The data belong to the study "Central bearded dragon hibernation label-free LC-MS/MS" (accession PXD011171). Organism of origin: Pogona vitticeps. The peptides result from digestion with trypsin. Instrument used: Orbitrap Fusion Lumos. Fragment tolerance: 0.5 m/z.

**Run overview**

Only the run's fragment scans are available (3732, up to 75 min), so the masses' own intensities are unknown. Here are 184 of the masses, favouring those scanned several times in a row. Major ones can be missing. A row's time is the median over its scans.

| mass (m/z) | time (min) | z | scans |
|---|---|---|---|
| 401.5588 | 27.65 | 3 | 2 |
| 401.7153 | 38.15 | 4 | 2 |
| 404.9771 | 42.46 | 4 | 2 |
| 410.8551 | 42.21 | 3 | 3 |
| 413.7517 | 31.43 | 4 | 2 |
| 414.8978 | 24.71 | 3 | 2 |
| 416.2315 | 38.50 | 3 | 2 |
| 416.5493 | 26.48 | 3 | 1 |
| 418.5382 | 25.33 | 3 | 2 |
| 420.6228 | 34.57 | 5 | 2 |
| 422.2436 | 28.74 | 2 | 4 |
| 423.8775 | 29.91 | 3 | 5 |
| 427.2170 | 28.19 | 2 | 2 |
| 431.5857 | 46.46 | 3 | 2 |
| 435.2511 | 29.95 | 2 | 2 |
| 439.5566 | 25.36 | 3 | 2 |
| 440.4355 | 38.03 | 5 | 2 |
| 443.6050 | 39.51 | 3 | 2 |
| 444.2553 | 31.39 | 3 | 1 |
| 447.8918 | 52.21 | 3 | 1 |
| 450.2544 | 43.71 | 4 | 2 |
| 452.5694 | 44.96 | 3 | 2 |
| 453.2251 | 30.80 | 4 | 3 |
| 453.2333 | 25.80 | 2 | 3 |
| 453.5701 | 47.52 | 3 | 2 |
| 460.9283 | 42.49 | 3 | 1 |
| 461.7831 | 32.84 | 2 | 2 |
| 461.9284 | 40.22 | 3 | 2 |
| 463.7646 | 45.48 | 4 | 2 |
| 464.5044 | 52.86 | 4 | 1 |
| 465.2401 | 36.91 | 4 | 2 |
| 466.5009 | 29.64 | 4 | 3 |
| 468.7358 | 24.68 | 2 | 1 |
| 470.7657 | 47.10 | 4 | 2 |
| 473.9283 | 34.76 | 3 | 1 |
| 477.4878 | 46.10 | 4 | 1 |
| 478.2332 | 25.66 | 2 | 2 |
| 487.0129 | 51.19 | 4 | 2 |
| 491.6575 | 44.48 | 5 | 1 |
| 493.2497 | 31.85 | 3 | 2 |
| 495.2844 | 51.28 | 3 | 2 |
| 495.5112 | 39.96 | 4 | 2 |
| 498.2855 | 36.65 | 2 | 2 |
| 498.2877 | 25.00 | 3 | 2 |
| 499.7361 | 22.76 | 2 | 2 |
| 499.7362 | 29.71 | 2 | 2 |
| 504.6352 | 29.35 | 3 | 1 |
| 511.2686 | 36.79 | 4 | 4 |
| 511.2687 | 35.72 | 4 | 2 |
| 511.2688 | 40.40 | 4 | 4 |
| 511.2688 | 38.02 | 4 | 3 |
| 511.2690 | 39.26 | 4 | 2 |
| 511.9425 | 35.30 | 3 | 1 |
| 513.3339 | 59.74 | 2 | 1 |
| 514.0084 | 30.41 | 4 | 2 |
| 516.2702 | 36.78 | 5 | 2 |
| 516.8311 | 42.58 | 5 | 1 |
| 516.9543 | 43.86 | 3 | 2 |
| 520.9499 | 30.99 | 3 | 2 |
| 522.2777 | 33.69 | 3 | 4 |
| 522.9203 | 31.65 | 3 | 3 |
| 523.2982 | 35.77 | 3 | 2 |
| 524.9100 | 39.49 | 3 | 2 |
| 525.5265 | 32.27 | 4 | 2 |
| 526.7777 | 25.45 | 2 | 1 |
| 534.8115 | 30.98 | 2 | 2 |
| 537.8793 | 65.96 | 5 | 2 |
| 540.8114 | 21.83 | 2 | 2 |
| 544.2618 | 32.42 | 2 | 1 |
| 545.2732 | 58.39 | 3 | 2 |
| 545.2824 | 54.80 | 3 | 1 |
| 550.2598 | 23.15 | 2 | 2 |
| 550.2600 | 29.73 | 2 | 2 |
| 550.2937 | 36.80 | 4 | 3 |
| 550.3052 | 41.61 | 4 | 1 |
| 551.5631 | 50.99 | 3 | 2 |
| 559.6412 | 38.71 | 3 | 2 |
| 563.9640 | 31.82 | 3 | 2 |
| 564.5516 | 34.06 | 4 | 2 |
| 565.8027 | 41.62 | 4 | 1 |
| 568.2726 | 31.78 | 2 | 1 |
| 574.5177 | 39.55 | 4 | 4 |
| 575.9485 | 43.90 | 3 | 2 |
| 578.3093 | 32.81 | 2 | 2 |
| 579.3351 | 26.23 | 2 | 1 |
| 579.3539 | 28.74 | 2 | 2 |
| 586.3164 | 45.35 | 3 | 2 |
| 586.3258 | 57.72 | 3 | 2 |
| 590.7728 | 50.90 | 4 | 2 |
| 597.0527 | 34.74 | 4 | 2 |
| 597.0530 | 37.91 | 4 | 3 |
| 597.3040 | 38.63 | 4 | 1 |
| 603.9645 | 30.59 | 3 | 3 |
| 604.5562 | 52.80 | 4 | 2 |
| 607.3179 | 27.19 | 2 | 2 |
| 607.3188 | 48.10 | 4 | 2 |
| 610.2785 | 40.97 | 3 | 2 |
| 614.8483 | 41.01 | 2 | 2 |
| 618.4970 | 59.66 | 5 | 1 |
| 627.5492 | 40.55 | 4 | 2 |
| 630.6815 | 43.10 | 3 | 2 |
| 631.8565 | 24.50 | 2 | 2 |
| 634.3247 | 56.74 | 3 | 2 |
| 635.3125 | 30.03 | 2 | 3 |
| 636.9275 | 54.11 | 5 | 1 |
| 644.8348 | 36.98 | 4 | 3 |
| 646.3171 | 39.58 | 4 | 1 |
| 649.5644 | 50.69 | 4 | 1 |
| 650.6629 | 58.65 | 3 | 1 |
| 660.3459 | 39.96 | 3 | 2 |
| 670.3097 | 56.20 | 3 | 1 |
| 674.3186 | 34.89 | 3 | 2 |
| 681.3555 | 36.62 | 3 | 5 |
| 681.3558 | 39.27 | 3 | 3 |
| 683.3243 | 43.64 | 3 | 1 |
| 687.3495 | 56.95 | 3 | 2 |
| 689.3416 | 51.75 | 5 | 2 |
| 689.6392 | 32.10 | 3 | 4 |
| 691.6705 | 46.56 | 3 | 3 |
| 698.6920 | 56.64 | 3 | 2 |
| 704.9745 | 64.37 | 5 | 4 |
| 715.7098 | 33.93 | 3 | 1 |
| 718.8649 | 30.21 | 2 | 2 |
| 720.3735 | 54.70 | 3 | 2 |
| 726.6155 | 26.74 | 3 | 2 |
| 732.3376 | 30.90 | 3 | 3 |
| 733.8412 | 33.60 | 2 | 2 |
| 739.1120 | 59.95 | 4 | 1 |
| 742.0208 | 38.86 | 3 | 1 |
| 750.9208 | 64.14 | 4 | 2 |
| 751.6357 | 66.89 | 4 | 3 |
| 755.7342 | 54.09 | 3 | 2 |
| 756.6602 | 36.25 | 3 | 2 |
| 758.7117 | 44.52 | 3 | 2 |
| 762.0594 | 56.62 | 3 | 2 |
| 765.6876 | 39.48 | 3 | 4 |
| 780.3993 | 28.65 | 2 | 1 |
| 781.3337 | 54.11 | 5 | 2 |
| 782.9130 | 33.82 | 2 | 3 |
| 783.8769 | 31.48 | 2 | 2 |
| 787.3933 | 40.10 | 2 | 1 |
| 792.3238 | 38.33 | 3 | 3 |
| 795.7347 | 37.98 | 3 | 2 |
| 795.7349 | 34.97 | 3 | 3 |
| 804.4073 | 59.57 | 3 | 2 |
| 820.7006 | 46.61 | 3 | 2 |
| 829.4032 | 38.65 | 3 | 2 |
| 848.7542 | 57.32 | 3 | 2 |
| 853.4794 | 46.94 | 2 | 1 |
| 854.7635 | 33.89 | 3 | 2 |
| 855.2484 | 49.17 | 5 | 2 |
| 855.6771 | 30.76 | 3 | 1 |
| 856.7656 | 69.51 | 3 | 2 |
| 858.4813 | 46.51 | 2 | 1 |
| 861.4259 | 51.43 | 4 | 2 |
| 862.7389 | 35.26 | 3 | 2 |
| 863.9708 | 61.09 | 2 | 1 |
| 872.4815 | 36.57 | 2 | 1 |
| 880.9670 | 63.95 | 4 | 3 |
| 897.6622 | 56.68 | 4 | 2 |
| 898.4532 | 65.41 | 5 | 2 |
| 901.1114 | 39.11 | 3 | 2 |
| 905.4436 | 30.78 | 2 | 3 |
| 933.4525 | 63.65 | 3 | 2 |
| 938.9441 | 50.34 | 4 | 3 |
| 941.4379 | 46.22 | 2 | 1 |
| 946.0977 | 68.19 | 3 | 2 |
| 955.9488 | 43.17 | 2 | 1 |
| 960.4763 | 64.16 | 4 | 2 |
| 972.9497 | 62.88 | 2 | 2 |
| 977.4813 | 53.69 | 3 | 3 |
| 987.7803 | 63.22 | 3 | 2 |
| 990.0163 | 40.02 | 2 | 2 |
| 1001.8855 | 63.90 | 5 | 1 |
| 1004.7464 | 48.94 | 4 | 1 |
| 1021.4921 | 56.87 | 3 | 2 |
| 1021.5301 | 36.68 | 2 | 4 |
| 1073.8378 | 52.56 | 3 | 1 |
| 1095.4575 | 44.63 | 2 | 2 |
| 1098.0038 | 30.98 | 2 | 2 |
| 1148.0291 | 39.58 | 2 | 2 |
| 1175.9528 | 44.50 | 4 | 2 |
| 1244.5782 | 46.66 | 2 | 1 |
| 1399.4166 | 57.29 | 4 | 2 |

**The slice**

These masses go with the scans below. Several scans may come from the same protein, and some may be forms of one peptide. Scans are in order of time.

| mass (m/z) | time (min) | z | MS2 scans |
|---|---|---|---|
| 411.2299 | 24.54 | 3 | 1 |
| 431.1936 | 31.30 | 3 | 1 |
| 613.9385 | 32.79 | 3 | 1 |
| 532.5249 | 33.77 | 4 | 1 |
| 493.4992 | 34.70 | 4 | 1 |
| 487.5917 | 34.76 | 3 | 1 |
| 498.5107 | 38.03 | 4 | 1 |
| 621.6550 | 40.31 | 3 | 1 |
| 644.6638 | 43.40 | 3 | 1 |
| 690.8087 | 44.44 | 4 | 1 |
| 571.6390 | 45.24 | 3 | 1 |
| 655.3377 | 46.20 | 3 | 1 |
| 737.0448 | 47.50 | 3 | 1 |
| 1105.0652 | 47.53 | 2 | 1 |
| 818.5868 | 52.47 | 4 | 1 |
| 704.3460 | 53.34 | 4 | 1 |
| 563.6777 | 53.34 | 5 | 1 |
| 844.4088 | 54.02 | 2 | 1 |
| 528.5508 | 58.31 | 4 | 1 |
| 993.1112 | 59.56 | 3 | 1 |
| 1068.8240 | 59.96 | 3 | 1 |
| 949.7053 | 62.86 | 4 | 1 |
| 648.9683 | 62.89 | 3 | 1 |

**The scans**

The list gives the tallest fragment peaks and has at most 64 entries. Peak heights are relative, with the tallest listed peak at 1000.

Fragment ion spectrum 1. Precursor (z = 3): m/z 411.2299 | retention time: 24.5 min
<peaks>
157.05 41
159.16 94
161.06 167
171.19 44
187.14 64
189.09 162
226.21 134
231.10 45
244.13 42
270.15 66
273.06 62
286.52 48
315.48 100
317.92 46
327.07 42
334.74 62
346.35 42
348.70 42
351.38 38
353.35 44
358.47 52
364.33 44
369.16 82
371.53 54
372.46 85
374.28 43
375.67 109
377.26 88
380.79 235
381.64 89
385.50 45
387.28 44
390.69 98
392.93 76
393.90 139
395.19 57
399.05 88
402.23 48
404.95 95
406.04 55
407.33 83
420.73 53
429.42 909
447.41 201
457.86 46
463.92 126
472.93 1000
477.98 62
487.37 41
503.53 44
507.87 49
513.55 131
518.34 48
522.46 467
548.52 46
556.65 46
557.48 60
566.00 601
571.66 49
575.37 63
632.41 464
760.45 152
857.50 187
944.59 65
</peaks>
Likeliest peptide: TSVSPKGKANSR
Probability: 99%
From: Nuclear mitotic apparatus protein 1 isoform X1 (NUMA1, A0ABM5FVN3)
Annotation:
* 161.06 = a_2
* 171.19 = b_2-18
* 189.09 = b_2
* 244.13 = y_2-18
* 270.15 = b_3-18
* 380.79 = y_7(2+)
* 429.42 = y_8(2+)
* 447.41 = y_4
* 463.92 = y_9-18(2+)
* 472.93 = y_9(2+)
* 513.55 = y_10-18(2+)
* 522.46 = y_10(2+)
* 566.00 = y_11(2+)
* 575.37 = y_5
* 632.41 = y_6
* 760.45 = y_7
* 857.50 = y_8
* 944.59 = y_9

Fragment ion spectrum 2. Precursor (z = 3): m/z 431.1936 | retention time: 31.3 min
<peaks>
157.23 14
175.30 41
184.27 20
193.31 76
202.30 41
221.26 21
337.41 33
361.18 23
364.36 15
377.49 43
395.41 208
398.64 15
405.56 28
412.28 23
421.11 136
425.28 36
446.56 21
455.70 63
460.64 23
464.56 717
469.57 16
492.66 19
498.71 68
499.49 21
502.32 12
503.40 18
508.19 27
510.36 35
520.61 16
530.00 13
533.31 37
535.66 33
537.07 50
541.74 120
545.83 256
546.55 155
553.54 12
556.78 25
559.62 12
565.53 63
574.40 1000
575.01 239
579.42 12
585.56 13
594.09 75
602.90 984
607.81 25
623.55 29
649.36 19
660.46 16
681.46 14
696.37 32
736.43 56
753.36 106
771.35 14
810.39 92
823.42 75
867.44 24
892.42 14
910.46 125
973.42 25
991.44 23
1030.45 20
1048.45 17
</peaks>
Likeliest peptide: SGGYSSSRDYGR
Probability: 99%
From: RNA-binding protein 3 (LOC110081131, A0A6J0TXJ0)
Annotation:
* 175.30 = y_1
* 184.27 = b_3-18
* 202.30 = b_3
* 395.41 = y_3
* 421.11 = y_7(2+)
* 464.56 = y_8(2+)
* 510.36 = y_4
* 545.83 = y_9(2+)
* 574.40 = y_10(2+)
* 602.90 = y_11(2+)
* 753.36 = y_6
* 910.46 = y_8-17

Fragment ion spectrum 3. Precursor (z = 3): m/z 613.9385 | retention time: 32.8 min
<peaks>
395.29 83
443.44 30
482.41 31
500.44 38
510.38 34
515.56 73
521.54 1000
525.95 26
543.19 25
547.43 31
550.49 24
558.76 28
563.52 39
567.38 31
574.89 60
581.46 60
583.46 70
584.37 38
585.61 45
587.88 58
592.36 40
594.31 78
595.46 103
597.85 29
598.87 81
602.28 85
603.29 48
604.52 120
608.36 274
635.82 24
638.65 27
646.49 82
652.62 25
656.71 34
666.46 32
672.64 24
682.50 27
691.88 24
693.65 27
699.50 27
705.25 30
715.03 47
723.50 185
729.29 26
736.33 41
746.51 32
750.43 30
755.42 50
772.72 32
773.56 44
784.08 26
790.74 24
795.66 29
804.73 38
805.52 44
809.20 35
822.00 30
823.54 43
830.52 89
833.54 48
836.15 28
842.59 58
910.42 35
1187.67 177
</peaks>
Relative to scan 2, the neutral mass is about 548.23 Da heavier. Shared peaks include that scan's y_3 and y_4. Shifted by that mass: scan 2's b_3 to 750.43 (b_7 here).
Likeliest peptide: YDNRSGGYSSSRDYGR
Probability: 99%
From: RNA-binding protein 3 (LOC110081131, A0A6J0TXJ0)
Annotation:
* 395.29 = y_3
* 510.38 = y_4
* 521.54 = y_14(3+)
* 646.49 = y_12(2+)
* 723.50 = b_13(2+)
* 750.43 = b_7

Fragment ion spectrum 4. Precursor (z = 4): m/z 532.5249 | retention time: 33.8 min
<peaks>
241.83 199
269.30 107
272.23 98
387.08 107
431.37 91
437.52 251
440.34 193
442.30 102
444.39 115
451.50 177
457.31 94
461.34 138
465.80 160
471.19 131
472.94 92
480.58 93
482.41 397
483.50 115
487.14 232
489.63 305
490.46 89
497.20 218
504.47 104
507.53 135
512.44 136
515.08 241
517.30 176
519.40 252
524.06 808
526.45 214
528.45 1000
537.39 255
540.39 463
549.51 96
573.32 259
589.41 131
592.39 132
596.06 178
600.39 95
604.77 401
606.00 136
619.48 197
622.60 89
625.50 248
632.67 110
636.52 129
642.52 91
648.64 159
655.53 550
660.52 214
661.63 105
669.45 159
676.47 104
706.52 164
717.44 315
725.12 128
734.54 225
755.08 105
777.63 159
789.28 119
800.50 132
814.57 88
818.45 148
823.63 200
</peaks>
Likeliest peptide: RSLSESGTTESSKASHPLPR
Probability: 99%
From: Nuclear mitotic apparatus protein 1 isoform X1 (NUMA1, A0ABM5FVN3)
Annotation:
* 272.23 = y_2
* 444.39 = b_4
* 482.41 = y_4
* 483.50 = y_4 isotope
* 528.45 = parent-18(4+)
* 540.39 = y_10(2+)
* 573.32 = b_5
* 604.77 = y_11(2+)
* 619.48 = y_5
* 655.53 = y_12(2+)
* 706.52 = y_6
* 717.44 = b_7
* 734.54 = y_14(2+)
* 755.08 = b_15(2+)
* 800.50 = b_8-18
* 818.45 = b_8
* 823.63 = b_16(2+)

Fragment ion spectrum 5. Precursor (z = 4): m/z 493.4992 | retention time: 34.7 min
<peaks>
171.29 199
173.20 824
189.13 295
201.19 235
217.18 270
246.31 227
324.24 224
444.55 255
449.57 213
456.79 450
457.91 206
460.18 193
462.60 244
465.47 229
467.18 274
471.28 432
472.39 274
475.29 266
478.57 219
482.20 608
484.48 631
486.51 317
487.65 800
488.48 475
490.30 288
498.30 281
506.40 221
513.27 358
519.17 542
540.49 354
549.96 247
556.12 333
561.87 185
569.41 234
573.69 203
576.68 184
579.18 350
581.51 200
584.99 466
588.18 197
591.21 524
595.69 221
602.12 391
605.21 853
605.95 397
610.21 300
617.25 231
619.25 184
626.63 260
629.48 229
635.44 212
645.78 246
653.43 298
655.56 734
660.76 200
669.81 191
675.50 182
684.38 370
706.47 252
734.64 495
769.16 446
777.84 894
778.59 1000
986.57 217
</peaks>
Compared with scan 4, this peptide measures about 156.10 Da lighter. Shared peaks include that scan's y_4, y_5, y_6, y_10(2+), y_11(2+), y_12(2+) and y_14(2+).
Likeliest peptide: SLSESGTTESSKASHPLPR
Probability: 99%
From: Nuclear mitotic apparatus protein 1 isoform X1 (NUMA1, A0ABM5FVN3)
Annotation:
* 173.20 = a_2
* 201.19 = b_2
* 471.28 = y_13(3+)
* 482.20 = y_4
* 490.30 = b_10(2+) or y_14(3+)
* 519.17 = y_15(3+)
* 540.49 = y_10(2+)
* 591.21 = y_17(3+)
* 605.21 = y_11(2+)
* 619.25 = y_5
* 655.56 = y_12(2+)
* 706.47 = y_6
* 734.64 = y_14(2+)
* 777.84 = y_15(2+)

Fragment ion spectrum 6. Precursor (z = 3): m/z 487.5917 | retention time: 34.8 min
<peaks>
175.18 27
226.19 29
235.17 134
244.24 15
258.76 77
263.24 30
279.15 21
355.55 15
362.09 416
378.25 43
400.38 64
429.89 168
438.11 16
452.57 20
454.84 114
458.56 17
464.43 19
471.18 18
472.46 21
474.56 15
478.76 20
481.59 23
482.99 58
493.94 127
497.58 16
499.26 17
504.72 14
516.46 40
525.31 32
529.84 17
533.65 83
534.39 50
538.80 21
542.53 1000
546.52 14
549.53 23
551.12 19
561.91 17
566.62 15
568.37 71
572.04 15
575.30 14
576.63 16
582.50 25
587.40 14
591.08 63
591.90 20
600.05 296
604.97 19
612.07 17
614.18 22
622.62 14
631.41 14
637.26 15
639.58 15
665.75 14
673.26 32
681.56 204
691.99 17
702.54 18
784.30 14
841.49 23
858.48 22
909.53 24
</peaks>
Likeliest peptide: VYDPKGGLDNARR
Probability: 99%
From: Glutamine synthetase (GLUL, A0A6J0TCX9)
Annotation:
* 175.18 = y_1
* 235.17 = a_2
* 258.76 = y_4(2+)
* 263.24 = b_2
* 362.09 = y_10(3+)
* 378.25 = b_3
* 429.89 = y_8(2+) or b_12(3+)
* 454.84 = y_12(3+)
* 493.94 = y_9(2+)
* 516.46 = y_4
* 533.65 = y_10-18(2+)
* 542.53 = y_10(2+)
* 600.05 = y_11(2+)
* 681.56 = y_12(2+)
* 841.49 = y_8-17
* 858.48 = y_8

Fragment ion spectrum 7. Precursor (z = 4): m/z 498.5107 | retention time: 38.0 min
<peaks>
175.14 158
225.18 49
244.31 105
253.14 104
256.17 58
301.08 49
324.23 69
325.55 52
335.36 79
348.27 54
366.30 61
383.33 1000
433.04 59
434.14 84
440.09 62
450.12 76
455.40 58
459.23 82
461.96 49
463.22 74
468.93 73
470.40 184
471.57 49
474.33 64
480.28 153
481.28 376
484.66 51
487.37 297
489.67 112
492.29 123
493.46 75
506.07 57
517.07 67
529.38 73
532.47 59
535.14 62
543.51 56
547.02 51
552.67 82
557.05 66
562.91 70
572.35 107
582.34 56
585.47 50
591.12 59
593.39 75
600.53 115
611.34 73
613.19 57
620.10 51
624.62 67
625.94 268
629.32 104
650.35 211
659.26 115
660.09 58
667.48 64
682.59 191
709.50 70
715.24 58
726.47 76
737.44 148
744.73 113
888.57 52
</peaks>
Likeliest peptide: GSEMVAVKTQTGSDIPSKR
Probability: 90%
From: SRC kinase signaling inhibitor 1 isoform X1 (SRCIN1, A0A6J0SXU0)
Annotation:
* 175.14 = y_1
* 244.31 = y_4(2+)
* 256.17 = b_3-18
* 470.40 = y_4-17
* 471.57 = y_4-17 isotope
* 487.37 = y_4
* 600.53 = y_5
* 659.26 = y_12(2+)
* 744.73 = y_14(2+)

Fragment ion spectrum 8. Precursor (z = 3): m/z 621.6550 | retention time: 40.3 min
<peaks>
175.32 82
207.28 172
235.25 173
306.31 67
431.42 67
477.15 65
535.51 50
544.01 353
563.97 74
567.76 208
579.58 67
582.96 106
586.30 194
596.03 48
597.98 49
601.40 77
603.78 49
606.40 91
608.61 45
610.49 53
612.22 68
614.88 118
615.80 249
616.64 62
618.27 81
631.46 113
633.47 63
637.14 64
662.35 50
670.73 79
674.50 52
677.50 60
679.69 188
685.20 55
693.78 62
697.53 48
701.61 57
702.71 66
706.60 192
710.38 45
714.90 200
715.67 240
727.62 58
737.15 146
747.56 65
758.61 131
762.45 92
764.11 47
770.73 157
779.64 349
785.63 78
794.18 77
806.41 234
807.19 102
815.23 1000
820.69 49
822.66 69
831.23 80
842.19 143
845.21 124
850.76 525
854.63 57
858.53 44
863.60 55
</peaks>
Likeliest peptide: YAAEAEAAPLRRPYER
Probability: 99%
From: RRM domain-containing protein (LOC110089968, A0A6J0V9X4)
Annotation:
* 175.32 = y_1
* 235.25 = b_2
* 306.31 = b_3
* 544.01 = y_8(2+)
* 614.88 = y_10(2+)
* 615.80 = parent-18(3+)
* 679.69 = y_11(2+)
* 714.90 = y_12(2+)
* 779.64 = y_13(2+)
* 815.23 = y_14(2+)
* 845.21 = b_15(2+)
* 850.76 = y_15(2+)
* 858.53 = y_6-18

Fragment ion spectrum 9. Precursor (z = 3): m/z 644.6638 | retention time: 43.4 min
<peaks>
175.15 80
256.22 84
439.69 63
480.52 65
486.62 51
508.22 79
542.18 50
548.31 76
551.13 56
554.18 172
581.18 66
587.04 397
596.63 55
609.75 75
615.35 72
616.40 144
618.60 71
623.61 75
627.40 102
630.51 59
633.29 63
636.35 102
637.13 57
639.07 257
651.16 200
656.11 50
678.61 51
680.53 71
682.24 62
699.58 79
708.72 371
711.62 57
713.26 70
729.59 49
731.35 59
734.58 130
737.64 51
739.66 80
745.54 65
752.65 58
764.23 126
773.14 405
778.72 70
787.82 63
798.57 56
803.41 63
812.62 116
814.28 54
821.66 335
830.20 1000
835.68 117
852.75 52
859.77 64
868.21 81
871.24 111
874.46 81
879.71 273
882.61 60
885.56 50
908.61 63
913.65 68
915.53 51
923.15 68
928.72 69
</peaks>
Likeliest peptide: SSVNEDEAKAETIRNLR
Probability: 99%
From: Synapsin-2 (SYN2, A0A6J0UDL7)
Annotation:
* 175.15 = y_1 or b_2
* 256.22 = b_3-18
* 639.07 = parent-18(3+)
* 651.16 = y_11(2+)
* 708.72 = y_12(2+)
* 773.14 = y_13(2+)
* 830.20 = y_14(2+)
* 879.71 = y_15(2+) or b_16(2+)
* 923.15 = y_16(2+)

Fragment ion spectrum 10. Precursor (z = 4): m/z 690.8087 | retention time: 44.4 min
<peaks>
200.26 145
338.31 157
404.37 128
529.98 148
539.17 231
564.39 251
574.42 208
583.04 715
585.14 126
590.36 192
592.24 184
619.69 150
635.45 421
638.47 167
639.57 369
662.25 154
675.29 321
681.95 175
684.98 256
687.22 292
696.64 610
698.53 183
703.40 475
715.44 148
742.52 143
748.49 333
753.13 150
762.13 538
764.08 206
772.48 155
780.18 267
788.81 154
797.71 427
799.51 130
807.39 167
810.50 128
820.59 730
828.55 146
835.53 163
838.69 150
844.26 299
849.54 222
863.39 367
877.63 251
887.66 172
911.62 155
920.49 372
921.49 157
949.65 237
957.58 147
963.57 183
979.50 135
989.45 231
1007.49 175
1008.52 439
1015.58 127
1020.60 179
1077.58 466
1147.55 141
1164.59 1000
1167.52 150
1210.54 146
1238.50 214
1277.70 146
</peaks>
Likeliest peptide: no reliable match

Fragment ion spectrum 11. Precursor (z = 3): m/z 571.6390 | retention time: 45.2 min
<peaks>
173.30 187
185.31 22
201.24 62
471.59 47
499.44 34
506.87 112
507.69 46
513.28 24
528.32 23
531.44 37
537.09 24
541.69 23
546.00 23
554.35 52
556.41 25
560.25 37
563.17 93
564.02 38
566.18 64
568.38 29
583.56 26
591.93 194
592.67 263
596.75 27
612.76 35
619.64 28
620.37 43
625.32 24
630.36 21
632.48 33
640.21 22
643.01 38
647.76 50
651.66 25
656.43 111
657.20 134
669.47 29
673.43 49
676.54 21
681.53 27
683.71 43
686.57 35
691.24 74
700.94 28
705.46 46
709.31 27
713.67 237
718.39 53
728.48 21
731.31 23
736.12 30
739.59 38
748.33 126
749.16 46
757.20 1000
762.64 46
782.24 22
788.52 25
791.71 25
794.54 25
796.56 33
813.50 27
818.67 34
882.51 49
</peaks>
Likeliest peptide: SLSNEGLAQNASRLPR
Probability: 99%
From: Calmodulin-regulated spectrin-associated protein 2 isoform X1 (CAMSAP2, A0A6J0SZ40)
Annotation:
* 173.30 = a_2
* 201.24 = b_2
* 506.87 = y_9(2+)
* 563.17 = y_10(2+)
* 591.93 = y_11(2+)
* 713.67 = y_13(2+)
* 748.33 = y_14-18(2+) or y_14-17(2+)
* 757.20 = y_14(2+)

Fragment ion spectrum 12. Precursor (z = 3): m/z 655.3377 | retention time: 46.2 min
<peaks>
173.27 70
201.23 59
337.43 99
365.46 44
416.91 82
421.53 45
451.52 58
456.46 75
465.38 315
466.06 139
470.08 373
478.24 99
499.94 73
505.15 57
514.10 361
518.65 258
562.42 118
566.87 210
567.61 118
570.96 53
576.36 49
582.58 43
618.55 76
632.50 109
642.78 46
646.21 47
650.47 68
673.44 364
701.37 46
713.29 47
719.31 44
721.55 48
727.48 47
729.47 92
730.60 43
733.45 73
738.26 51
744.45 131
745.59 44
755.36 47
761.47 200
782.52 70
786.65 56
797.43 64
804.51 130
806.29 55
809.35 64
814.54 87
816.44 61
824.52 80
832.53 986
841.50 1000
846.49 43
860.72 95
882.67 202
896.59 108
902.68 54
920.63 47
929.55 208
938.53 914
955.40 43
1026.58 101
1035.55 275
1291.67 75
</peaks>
Likeliest peptide: SLFGRAEAPPPPAPAENSR
Probability: 99%
From: Receptor-type tyrosine-protein phosphatase-like N isoform X1 (PTPRN, A0A6J0THJ4)
Annotation:
* 173.27 = a_2
* 201.23 = b_2
* 337.43 = y_6(2+)
* 416.91 = b_8(2+)
* 456.46 = b_9-18(2+)
* 465.38 = b_9(2+)
* 470.08 = y_9(2+)
* 514.10 = b_10(2+)
* 518.65 = y_10(2+)
* 562.42 = b_11(2+)
* 566.87 = y_11(2+)
* 576.36 = y_5
* 632.50 = b_6
* 673.44 = y_6
* 721.55 = b_15-18(2+)
* 727.48 = y_7-17
* 733.45 = a_7
* 744.45 = y_7
* 745.59 = y_7 isotope
* 761.47 = b_7
* 804.51 = a_8
* 814.54 = b_8-18
* 824.52 = y_8-17
* 832.53 = b_8
* 841.50 = y_8
* 882.67 = y_17(2+)
* 929.55 = b_9
* 938.53 = y_9
* 1026.58 = b_10
* 1035.55 = y_10
* 1291.67 = b_13

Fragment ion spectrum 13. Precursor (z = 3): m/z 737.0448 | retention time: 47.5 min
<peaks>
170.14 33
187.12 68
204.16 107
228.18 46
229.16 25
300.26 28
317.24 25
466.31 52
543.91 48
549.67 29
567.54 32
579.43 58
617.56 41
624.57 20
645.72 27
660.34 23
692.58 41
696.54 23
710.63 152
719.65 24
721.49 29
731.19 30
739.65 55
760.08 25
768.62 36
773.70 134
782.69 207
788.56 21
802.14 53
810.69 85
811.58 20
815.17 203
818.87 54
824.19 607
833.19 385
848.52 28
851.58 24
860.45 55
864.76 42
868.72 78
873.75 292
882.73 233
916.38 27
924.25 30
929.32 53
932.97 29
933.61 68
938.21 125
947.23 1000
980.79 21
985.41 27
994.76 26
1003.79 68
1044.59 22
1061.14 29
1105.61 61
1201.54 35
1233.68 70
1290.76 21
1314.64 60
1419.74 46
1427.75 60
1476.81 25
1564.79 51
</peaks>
Likeliest peptide: TAGVHIIREQQGEGSTVEINA
Probability: 99%
From: Hepatic and glial cell adhesion molecule (HEPACAM, A0ABM5EPC7)
Annotation:
* 187.12 = y_2-17
* 204.16 = y_2
* 300.26 = y_3-17
* 317.24 = y_3
* 466.31 = b_5
* 579.43 = b_6
* 617.56 = b_11(2+)
* 692.58 = b_7
* 710.63 = b_13(2+)
* 773.70 = b_15-18(2+)
* 782.69 = b_15(2+)
* 824.19 = b_16-18(2+)
* 833.19 = b_16(2+)
* 848.52 = b_8
* 873.75 = b_17-18(2+)
* 882.73 = b_17(2+)
* 938.21 = b_18-18(2+)
* 947.23 = b_18(2+)
* 1003.79 = b_19(2+)
* 1105.61 = b_10
* 1233.68 = b_11
* 1290.76 = b_12
* 1419.74 = b_13
* 1476.81 = b_14

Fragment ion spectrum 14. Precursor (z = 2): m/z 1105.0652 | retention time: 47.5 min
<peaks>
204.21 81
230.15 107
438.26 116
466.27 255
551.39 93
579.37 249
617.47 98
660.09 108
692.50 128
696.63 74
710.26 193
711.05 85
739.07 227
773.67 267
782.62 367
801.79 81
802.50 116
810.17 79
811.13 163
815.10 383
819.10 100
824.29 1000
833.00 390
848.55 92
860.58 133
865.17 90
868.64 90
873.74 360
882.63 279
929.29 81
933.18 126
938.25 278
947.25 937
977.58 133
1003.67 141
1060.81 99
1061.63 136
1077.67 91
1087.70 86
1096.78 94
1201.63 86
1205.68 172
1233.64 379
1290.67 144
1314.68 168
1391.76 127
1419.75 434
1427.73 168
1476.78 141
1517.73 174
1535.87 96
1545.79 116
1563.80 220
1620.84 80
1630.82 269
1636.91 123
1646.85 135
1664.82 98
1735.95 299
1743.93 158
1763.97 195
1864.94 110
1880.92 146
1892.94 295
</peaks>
The same neutral mass as scan 13, at another charge and at about the same time. Shared peaks include that scan's b_13, b_14, b_15(2+), b_16(2+), b_17(2+), b_18(2+), b_19(2+) and y_2.
Likeliest peptide: TAGVHIIREQQGEGSTVEINA
Probability: 99%
From: Hepatic and glial cell adhesion molecule (HEPACAM, A0ABM5EPC7)
Annotation:
* 204.21 = y_2
* 230.15 = b_3
* 438.26 = a_5
* 466.27 = b_5
* 551.39 = a_6
* 579.37 = b_6
* 617.47 = b_11(2+)
* 692.50 = b_7
* 739.07 = b_14(2+)
* 782.62 = b_15(2+)
* 833.00 = b_16(2+)
* 848.55 = b_8
* 882.63 = b_17(2+)
* 947.25 = b_18(2+)
* 977.58 = b_9
* 1003.67 = b_19(2+)
* 1077.67 = a_10
* 1087.70 = b_10-18
* 1205.68 = a_11
* 1233.64 = b_11
* 1290.67 = b_12
* 1391.76 = a_13
* 1419.75 = b_13
* 1476.78 = b_14
* 1517.73 = y_14
* 1545.79 = b_15-18
* 1563.80 = b_15
* 1630.82 = y_15
* 1646.85 = b_16-18
* 1664.82 = b_16
* 1735.95 = a_17
* 1743.93 = y_16
* 1763.97 = b_17
* 1864.94 = a_18
* 1880.92 = y_17
* 1892.94 = b_18

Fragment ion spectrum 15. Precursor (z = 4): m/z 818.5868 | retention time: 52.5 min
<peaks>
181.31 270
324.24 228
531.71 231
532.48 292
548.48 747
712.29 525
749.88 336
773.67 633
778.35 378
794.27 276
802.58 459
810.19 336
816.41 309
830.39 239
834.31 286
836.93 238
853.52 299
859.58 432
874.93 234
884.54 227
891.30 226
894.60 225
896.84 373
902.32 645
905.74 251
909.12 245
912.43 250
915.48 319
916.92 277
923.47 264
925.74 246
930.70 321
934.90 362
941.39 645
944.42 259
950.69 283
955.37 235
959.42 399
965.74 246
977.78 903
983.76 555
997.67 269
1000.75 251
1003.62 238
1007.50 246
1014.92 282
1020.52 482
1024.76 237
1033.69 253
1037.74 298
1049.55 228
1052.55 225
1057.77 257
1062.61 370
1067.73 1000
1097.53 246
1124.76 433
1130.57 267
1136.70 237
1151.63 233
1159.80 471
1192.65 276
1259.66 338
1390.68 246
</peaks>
Likeliest peptide: YC(cam)QDEEEALGC(cam)NHNNMEDWGRDPYIR
Probability: 90%
From: Voltage-dependent L-type calcium channel subunit beta-1 (CACNB1, A0ABM5GRN2)
Annotation:
* 324.24 = b_2
* 531.71 = y_8(2+)
* 548.48 = y_4
* 712.29 = y_17(3+)
* 749.88 = y_18(3+)
* 773.67 = y_19(3+)
* 816.41 = y_20(3+)
* 859.58 = y_21(3+)
* 902.32 = y_14(2+)
* 909.12 = b_15-18(2+) or b_22(3+)
* 959.42 = y_15(2+)
* 983.76 = b_16(2+) or y_24(3+)
* 1062.61 = y_8
* 1067.73 = y_17(2+)
* 1159.80 = y_19(2+)

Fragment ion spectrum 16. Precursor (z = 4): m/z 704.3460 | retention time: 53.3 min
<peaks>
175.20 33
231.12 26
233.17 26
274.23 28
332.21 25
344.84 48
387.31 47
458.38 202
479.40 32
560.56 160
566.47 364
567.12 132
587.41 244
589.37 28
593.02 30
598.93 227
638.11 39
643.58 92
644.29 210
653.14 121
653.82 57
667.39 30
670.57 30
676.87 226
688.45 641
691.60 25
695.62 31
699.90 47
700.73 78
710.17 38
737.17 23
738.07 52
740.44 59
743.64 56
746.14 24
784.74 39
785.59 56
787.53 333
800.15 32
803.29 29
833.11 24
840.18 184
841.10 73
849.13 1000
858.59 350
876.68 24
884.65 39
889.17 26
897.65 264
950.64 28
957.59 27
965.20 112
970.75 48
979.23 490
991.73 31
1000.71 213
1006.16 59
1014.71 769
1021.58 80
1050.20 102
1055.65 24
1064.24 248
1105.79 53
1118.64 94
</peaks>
Likeliest peptide: KGYFEDRRPSANC(cam)DPYAVTEALVR
Probability: 99%
From: Glutamine synthetase (GLUL, A0A6J0TCX9)
Annotation:
* 175.20 = y_1
* 274.23 = y_2
* 332.21 = b_3-17
* 344.84 = y_6(2+)
* 387.31 = y_3
* 458.38 = y_4
* 566.47 = b_14(3+)
* 587.41 = y_5
* 598.93 = b_15(3+)
* 653.14 = b_16(3+)
* 676.87 = b_17(3+)
* 688.45 = y_6
* 740.44 = b_6
* 787.53 = y_7
* 840.18 = b_14-18(2+)
* 849.13 = b_14(2+)
* 858.59 = y_8
* 897.65 = b_15(2+)
* 979.23 = b_16(2+)
* 1014.71 = b_17(2+)
* 1021.58 = y_9
* 1064.24 = b_18(2+)
* 1118.64 = y_10

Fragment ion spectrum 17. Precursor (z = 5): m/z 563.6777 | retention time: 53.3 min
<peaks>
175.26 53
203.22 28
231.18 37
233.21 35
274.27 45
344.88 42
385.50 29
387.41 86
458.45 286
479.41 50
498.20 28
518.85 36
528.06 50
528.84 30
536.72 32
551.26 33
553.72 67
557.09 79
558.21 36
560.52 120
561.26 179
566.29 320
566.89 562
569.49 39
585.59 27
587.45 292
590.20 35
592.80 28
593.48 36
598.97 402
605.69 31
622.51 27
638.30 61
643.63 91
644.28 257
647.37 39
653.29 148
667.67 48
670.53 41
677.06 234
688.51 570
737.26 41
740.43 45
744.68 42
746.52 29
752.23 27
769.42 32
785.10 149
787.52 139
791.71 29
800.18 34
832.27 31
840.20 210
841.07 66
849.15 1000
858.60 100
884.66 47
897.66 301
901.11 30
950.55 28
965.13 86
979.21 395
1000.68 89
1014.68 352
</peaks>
Same neutral mass as scan 16, in a different charge state and at about the same time. Recurring here: that scan's y_1, y_2, y_3, y_4, y_5, y_6, y_7 and y_8.
Likeliest peptide: KGYFEDRRPSANC(cam)DPYAVTEALVR
Probability: 99%
From: Glutamine synthetase (GLUL, A0A6J0TCX9)
Annotation:
* 175.26 = y_1
* 274.27 = y_2
* 387.41 = y_3
* 458.45 = y_4
* 479.41 = b_4-17
* 566.29 = b_14(3+)
* 569.49 = y_5-18
* 587.45 = y_5
* 598.97 = b_15(3+)
* 653.29 = b_16(3+)
* 670.53 = y_6-18
* 677.06 = b_17(3+)
* 688.51 = y_6
* 740.43 = b_6
* 787.52 = y_7
* 840.20 = b_14-18(2+)
* 849.15 = b_14(2+)
* 858.60 = y_8
* 897.66 = b_15(2+)
* 979.21 = b_16(2+)
* 1014.68 = b_17(2+)

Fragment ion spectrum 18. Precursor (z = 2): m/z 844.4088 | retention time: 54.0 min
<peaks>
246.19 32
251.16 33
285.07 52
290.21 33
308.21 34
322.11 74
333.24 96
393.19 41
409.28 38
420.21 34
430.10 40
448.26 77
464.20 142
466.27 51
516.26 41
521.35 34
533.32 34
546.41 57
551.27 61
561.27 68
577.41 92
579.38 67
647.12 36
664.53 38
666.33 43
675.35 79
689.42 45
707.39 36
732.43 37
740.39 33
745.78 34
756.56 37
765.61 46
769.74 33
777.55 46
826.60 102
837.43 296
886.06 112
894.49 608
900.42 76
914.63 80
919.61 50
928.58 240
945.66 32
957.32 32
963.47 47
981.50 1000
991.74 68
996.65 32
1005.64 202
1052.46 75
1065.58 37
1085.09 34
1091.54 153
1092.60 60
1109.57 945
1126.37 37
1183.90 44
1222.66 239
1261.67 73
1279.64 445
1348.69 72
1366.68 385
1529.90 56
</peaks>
Likeliest peptide: SAYSGLQSGPYLMSAR
Probability: 99%
From: Neurofilament light polypeptide (NEFL, A0ABM5EP57)
Annotation:
* 246.19 = y_2
* 322.11 = b_3
* 333.24 = y_3
* 409.28 = b_4
* 448.26 = b_5-18
* 464.20 = y_4
* 466.27 = b_5
* 551.27 = a_6
* 561.27 = b_6-18
* 577.41 = y_5
* 579.38 = b_6
* 689.42 = b_7-18
* 707.39 = b_7
* 740.39 = y_6
* 837.43 = y_7
* 894.49 = y_8
* 963.47 = y_9-18
* 981.50 = y_9
* 1091.54 = y_10-18
* 1109.57 = y_10
* 1222.66 = y_11
* 1261.67 = y_12-18
* 1279.64 = y_12
* 1348.69 = y_13-18
* 1366.68 = y_13
* 1529.90 = y_14

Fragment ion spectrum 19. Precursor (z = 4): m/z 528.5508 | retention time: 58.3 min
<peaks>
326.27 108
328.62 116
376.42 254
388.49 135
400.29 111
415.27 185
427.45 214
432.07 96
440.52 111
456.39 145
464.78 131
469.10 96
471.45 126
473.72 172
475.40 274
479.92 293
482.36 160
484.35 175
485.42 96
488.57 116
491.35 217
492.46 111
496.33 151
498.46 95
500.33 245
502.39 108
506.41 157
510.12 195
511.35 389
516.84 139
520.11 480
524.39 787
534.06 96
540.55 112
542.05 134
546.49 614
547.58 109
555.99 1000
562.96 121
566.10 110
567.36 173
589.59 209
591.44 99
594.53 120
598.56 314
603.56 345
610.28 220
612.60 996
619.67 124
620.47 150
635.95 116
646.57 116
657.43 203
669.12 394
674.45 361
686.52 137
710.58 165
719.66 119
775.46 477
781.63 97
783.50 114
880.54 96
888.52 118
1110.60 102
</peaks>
Likeliest peptide: ARKPSGPSVTELLTQAVAASK
Probability: 99%
From: Histone H1.2-like (LOC110088264, A0A6J0V3M5)
Annotation:
* 376.42 = y_4
* 388.49 = y_8(2+)
* 475.40 = y_5
* 491.35 = b_10(2+)
* 524.39 = parent-18(4+)
* 540.55 = b_5
* 546.49 = y_6
* 547.58 = y_6 isotope
* 555.99 = b_11(2+)
* 566.10 = y_11(2+)
* 612.60 = b_12(2+)
* 669.12 = b_13(2+)
* 674.45 = y_7
* 719.66 = b_14(2+)
* 775.46 = y_8
* 781.63 = b_8
* 783.50 = b_15(2+)
* 880.54 = b_9
* 888.52 = y_9
* 1110.60 = b_11

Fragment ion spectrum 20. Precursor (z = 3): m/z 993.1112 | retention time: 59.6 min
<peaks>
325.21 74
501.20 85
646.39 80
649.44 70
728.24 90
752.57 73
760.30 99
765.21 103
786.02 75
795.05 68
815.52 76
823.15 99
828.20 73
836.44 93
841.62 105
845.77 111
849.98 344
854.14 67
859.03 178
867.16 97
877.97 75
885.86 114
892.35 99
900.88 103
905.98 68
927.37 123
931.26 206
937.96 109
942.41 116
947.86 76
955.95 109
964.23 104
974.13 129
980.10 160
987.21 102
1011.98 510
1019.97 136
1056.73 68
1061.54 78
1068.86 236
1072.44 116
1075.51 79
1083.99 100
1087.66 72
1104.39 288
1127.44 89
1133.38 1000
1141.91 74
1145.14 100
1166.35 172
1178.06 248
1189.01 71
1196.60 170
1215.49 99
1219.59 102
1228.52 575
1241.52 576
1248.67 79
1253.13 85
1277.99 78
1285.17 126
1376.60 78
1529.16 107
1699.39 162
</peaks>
Likeliest peptide: GFGFITFANPENASDAMRAM(ox)NGESVDGR
Probability: 55%
Lower-ranked matches: GFGFITFANPENASDAM(ox)RAMNGESVDGR (prob. 35%)
The peaks do not settle the modification site.
From: RNA-binding protein 3 (LOC110081131, A0A6J0TXJ0)
Annotation, assuming the first:
* 752.57 = b_7-18
* 786.02 = y_22(3+)
* 815.52 = y_8-18
* 841.62 = b_8 or y_16(2+)
* 885.86 = b_17(2+)
* 964.23 = b_18(2+)
* 974.13 = y_27(3+)
* 987.21 = parent-18(3+)
* 1011.98 = y_19(2+)
* 1068.86 = y_20(2+)
* 1104.39 = y_21(2+)
* 1178.06 = y_22(2+)
* 1219.59 = y_23-18(2+)
* 1228.52 = y_23(2+)
* 1285.17 = y_24(2+)

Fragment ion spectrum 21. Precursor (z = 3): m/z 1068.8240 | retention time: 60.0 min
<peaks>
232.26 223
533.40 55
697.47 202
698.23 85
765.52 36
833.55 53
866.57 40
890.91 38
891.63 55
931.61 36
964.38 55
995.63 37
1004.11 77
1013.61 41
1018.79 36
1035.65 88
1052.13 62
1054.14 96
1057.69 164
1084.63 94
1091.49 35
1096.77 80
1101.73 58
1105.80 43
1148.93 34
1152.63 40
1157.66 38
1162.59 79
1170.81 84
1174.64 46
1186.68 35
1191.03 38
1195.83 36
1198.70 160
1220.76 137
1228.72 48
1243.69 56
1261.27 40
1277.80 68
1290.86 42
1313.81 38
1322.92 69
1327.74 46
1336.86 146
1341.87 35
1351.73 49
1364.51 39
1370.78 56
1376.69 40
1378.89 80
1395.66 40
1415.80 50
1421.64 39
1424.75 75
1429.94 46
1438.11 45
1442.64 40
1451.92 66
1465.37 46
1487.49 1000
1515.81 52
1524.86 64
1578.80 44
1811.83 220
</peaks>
Likeliest peptide: SRGFGFITFANPENASDAMRAMNGESVDGR
Probability: 99%
From: RNA-binding protein 3 (LOC110081131, A0A6J0TXJ0)
Annotation:
* 232.26 = y_2
* 533.40 = y_5
* 697.47 = y_13(2+)
* 765.52 = b_7
* 833.55 = y_8
* 866.57 = b_8
* 890.91 = y_17(2+)
* 964.38 = y_9
* 1004.11 = y_19(2+)
* 1013.61 = b_9
* 1035.65 = y_10
* 1052.13 = y_20-18(2+)
* 1084.63 = b_10
* 1096.77 = y_21(2+)
* 1174.64 = y_11-17
* 1186.68 = b_22(2+)
* 1198.70 = b_11
* 1220.76 = y_23(2+)
* 1243.69 = b_23(2+)
* 1327.74 = b_25-18(2+)
* 1336.86 = b_25(2+)
* 1376.69 = y_13-17
* 1424.75 = b_13
* 1429.94 = b_27(2+)
* 1487.49 = b_28(2+)
* 1515.81 = b_29(2+)
* 1578.80 = y_15-17
* 1811.83 = b_17

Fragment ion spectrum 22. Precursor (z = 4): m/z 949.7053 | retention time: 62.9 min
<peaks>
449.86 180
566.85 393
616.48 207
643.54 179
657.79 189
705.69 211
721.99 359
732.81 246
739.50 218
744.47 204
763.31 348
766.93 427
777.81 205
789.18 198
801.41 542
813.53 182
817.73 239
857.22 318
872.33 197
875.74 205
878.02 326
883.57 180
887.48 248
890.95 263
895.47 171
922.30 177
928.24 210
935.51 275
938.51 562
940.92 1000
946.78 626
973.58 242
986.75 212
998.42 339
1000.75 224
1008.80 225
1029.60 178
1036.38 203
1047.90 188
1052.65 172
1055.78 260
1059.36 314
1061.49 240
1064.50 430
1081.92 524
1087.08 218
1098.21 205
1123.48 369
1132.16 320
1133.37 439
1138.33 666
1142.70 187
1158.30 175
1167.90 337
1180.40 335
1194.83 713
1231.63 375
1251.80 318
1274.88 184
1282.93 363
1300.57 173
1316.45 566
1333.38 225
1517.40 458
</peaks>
Likeliest peptide: RPSANC(cam)DPYAVTEALVRTC(cam)ILNETGDEPIEYKN
Probability: 90%
From: Glutamine synthetase (GLUL, A0A6J0TCX9)
Annotation:
* 449.86 = b_8(2+)
* 566.85 = b_10(2+)
* 616.48 = b_11(2+)
* 763.31 = y_6
* 766.93 = b_14(2+)
* 801.41 = b_7
* 878.02 = b_23(3+)
* 1061.49 = b_9
* 1064.50 = y_9
* 1081.92 = b_19(2+) or b_29(3+)
* 1138.33 = b_20(2+)
* 1167.90 = y_20(2+)
* 1194.83 = b_21(2+)
* 1231.63 = b_11
* 1251.80 = b_22(2+)
* 1282.93 = y_22(2+)
* 1316.45 = b_23(2+)
* 1517.40 = b_27(2+)

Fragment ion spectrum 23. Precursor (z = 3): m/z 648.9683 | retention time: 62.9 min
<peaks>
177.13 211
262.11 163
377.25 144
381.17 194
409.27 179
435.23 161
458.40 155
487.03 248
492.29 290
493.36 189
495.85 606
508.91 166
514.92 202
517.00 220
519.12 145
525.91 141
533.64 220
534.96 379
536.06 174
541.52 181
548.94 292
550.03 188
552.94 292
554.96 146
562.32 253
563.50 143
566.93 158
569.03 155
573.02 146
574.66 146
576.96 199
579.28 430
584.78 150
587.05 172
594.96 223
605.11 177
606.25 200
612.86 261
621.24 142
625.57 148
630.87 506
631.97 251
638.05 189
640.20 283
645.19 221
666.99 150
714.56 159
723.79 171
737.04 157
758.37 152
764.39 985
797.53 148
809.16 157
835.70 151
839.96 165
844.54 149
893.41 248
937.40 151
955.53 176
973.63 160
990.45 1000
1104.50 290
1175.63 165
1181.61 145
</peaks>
Likeliest peptide: GFGFITFANPENASDAMR
Probability: 99%
From: RNA-binding protein 3 (LOC110081131, A0A6J0TXJ0)
Annotation:
* 177.13 = a_2
* 262.11 = b_3
* 377.25 = y_3
* 381.17 = a_4
* 409.27 = b_4
* 492.29 = y_4
* 495.85 = y_9(2+)
* 552.94 = y_10(2+)
* 579.28 = y_5
* 764.39 = y_7
* 893.41 = y_8
* 955.53 = b_9
* 990.45 = y_9
* 1104.50 = y_10
* 1175.63 = y_11
* 1181.61 = b_11

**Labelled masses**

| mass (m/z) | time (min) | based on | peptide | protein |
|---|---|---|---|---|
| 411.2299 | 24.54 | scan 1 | TSVSPKGKANSR | NUMA1 |
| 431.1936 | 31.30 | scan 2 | SGGYSSSRDYGR | RNA-binding protein 3 (A0A6J0TXJ0) |
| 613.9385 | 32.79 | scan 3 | YDNRSGGYSSSRDYGR | RNA-binding protein 3 (A0A6J0TXJ0) |
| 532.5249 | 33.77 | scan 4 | RSLSESGTTESSKASHPLPR | NUMA1 |
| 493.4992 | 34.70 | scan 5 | SLSESGTTESSKASHPLPR | NUMA1 |
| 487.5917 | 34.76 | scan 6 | VYDPKGGLDNARR | GLUL |
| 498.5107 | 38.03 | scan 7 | GSEMVAVKTQTGSDIPSKR | SRCIN1 |
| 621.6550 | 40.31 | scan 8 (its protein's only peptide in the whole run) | YAAEAEAAPLRRPYER | RRM domain-containing protein (A0A6J0V9X4) (rests on one peptide) |
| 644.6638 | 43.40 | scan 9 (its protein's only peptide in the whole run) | SSVNEDEAKAETIRNLR | SYN2 (rests on one peptide) |
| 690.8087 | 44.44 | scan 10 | unknown | - |
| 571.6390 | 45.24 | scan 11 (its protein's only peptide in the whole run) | SLSNEGLAQNASRLPR | CAMSAP2 (rests on one peptide) |
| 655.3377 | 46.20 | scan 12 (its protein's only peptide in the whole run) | SLFGRAEAPPPPAPAENSR | PTPRN (rests on one peptide) |
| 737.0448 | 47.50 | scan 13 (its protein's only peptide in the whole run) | TAGVHIIREQQGEGSTVEINA | HEPACAM (rests on one peptide) |
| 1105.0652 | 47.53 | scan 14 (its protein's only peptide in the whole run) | TAGVHIIREQQGEGSTVEINA | HEPACAM (rests on one peptide) |
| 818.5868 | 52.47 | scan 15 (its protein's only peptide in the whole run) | YC(cam)QDEEEALGC(cam)NHNNMEDWGRDPYIR | CACNB1 (rests on one peptide) |
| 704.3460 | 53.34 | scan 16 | KGYFEDRRPSANC(cam)DPYAVTEALVR | GLUL |
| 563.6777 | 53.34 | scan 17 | KGYFEDRRPSANC(cam)DPYAVTEALVR | GLUL |
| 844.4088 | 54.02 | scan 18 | SAYSGLQSGPYLMSAR | NEFL |
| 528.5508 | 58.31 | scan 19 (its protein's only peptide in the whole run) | ARKPSGPSVTELLTQAVAASK | Histone H1.2-like (A0A6J0V3M5) (rests on one peptide) |
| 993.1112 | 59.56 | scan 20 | GFGFITFANPENASDAMRAM(ox)NGESVDGR (site uncertain) | RNA-binding protein 3 (A0A6J0TXJ0) |
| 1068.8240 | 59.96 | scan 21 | SRGFGFITFANPENASDAMRAMNGESVDGR | RNA-binding protein 3 (A0A6J0TXJ0) |
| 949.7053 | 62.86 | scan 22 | RPSANC(cam)DPYAVTEALVRTC(cam)ILNETGDEPIEYKN | GLUL |
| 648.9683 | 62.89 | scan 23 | GFGFITFANPENASDAMR | RNA-binding protein 3 (A0A6J0TXJ0) |

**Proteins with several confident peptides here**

- Scans 1, 4 and 5: 3 peptides of Nuclear mitotic apparatus protein 1 isoform X1 (NUMA1, A0ABM5FVN3). These scans cover residues 1774-1793 and 2149-2160 of its 2167 residues.
- Scans 2, 3, 20, 21 and 23: 5 peptides of RNA-binding protein 3 (LOC110081131, A0A6J0TXJ0). These scans cover residues 46-75 and 116-131 of its 152 residues.
- Scans 6, 16, 17 and 22: 3 peptides of Glutamine synthetase (GLUL, A0A6J0TCX9). These scans cover residues 287-299 and 334-373 of its 373 residues.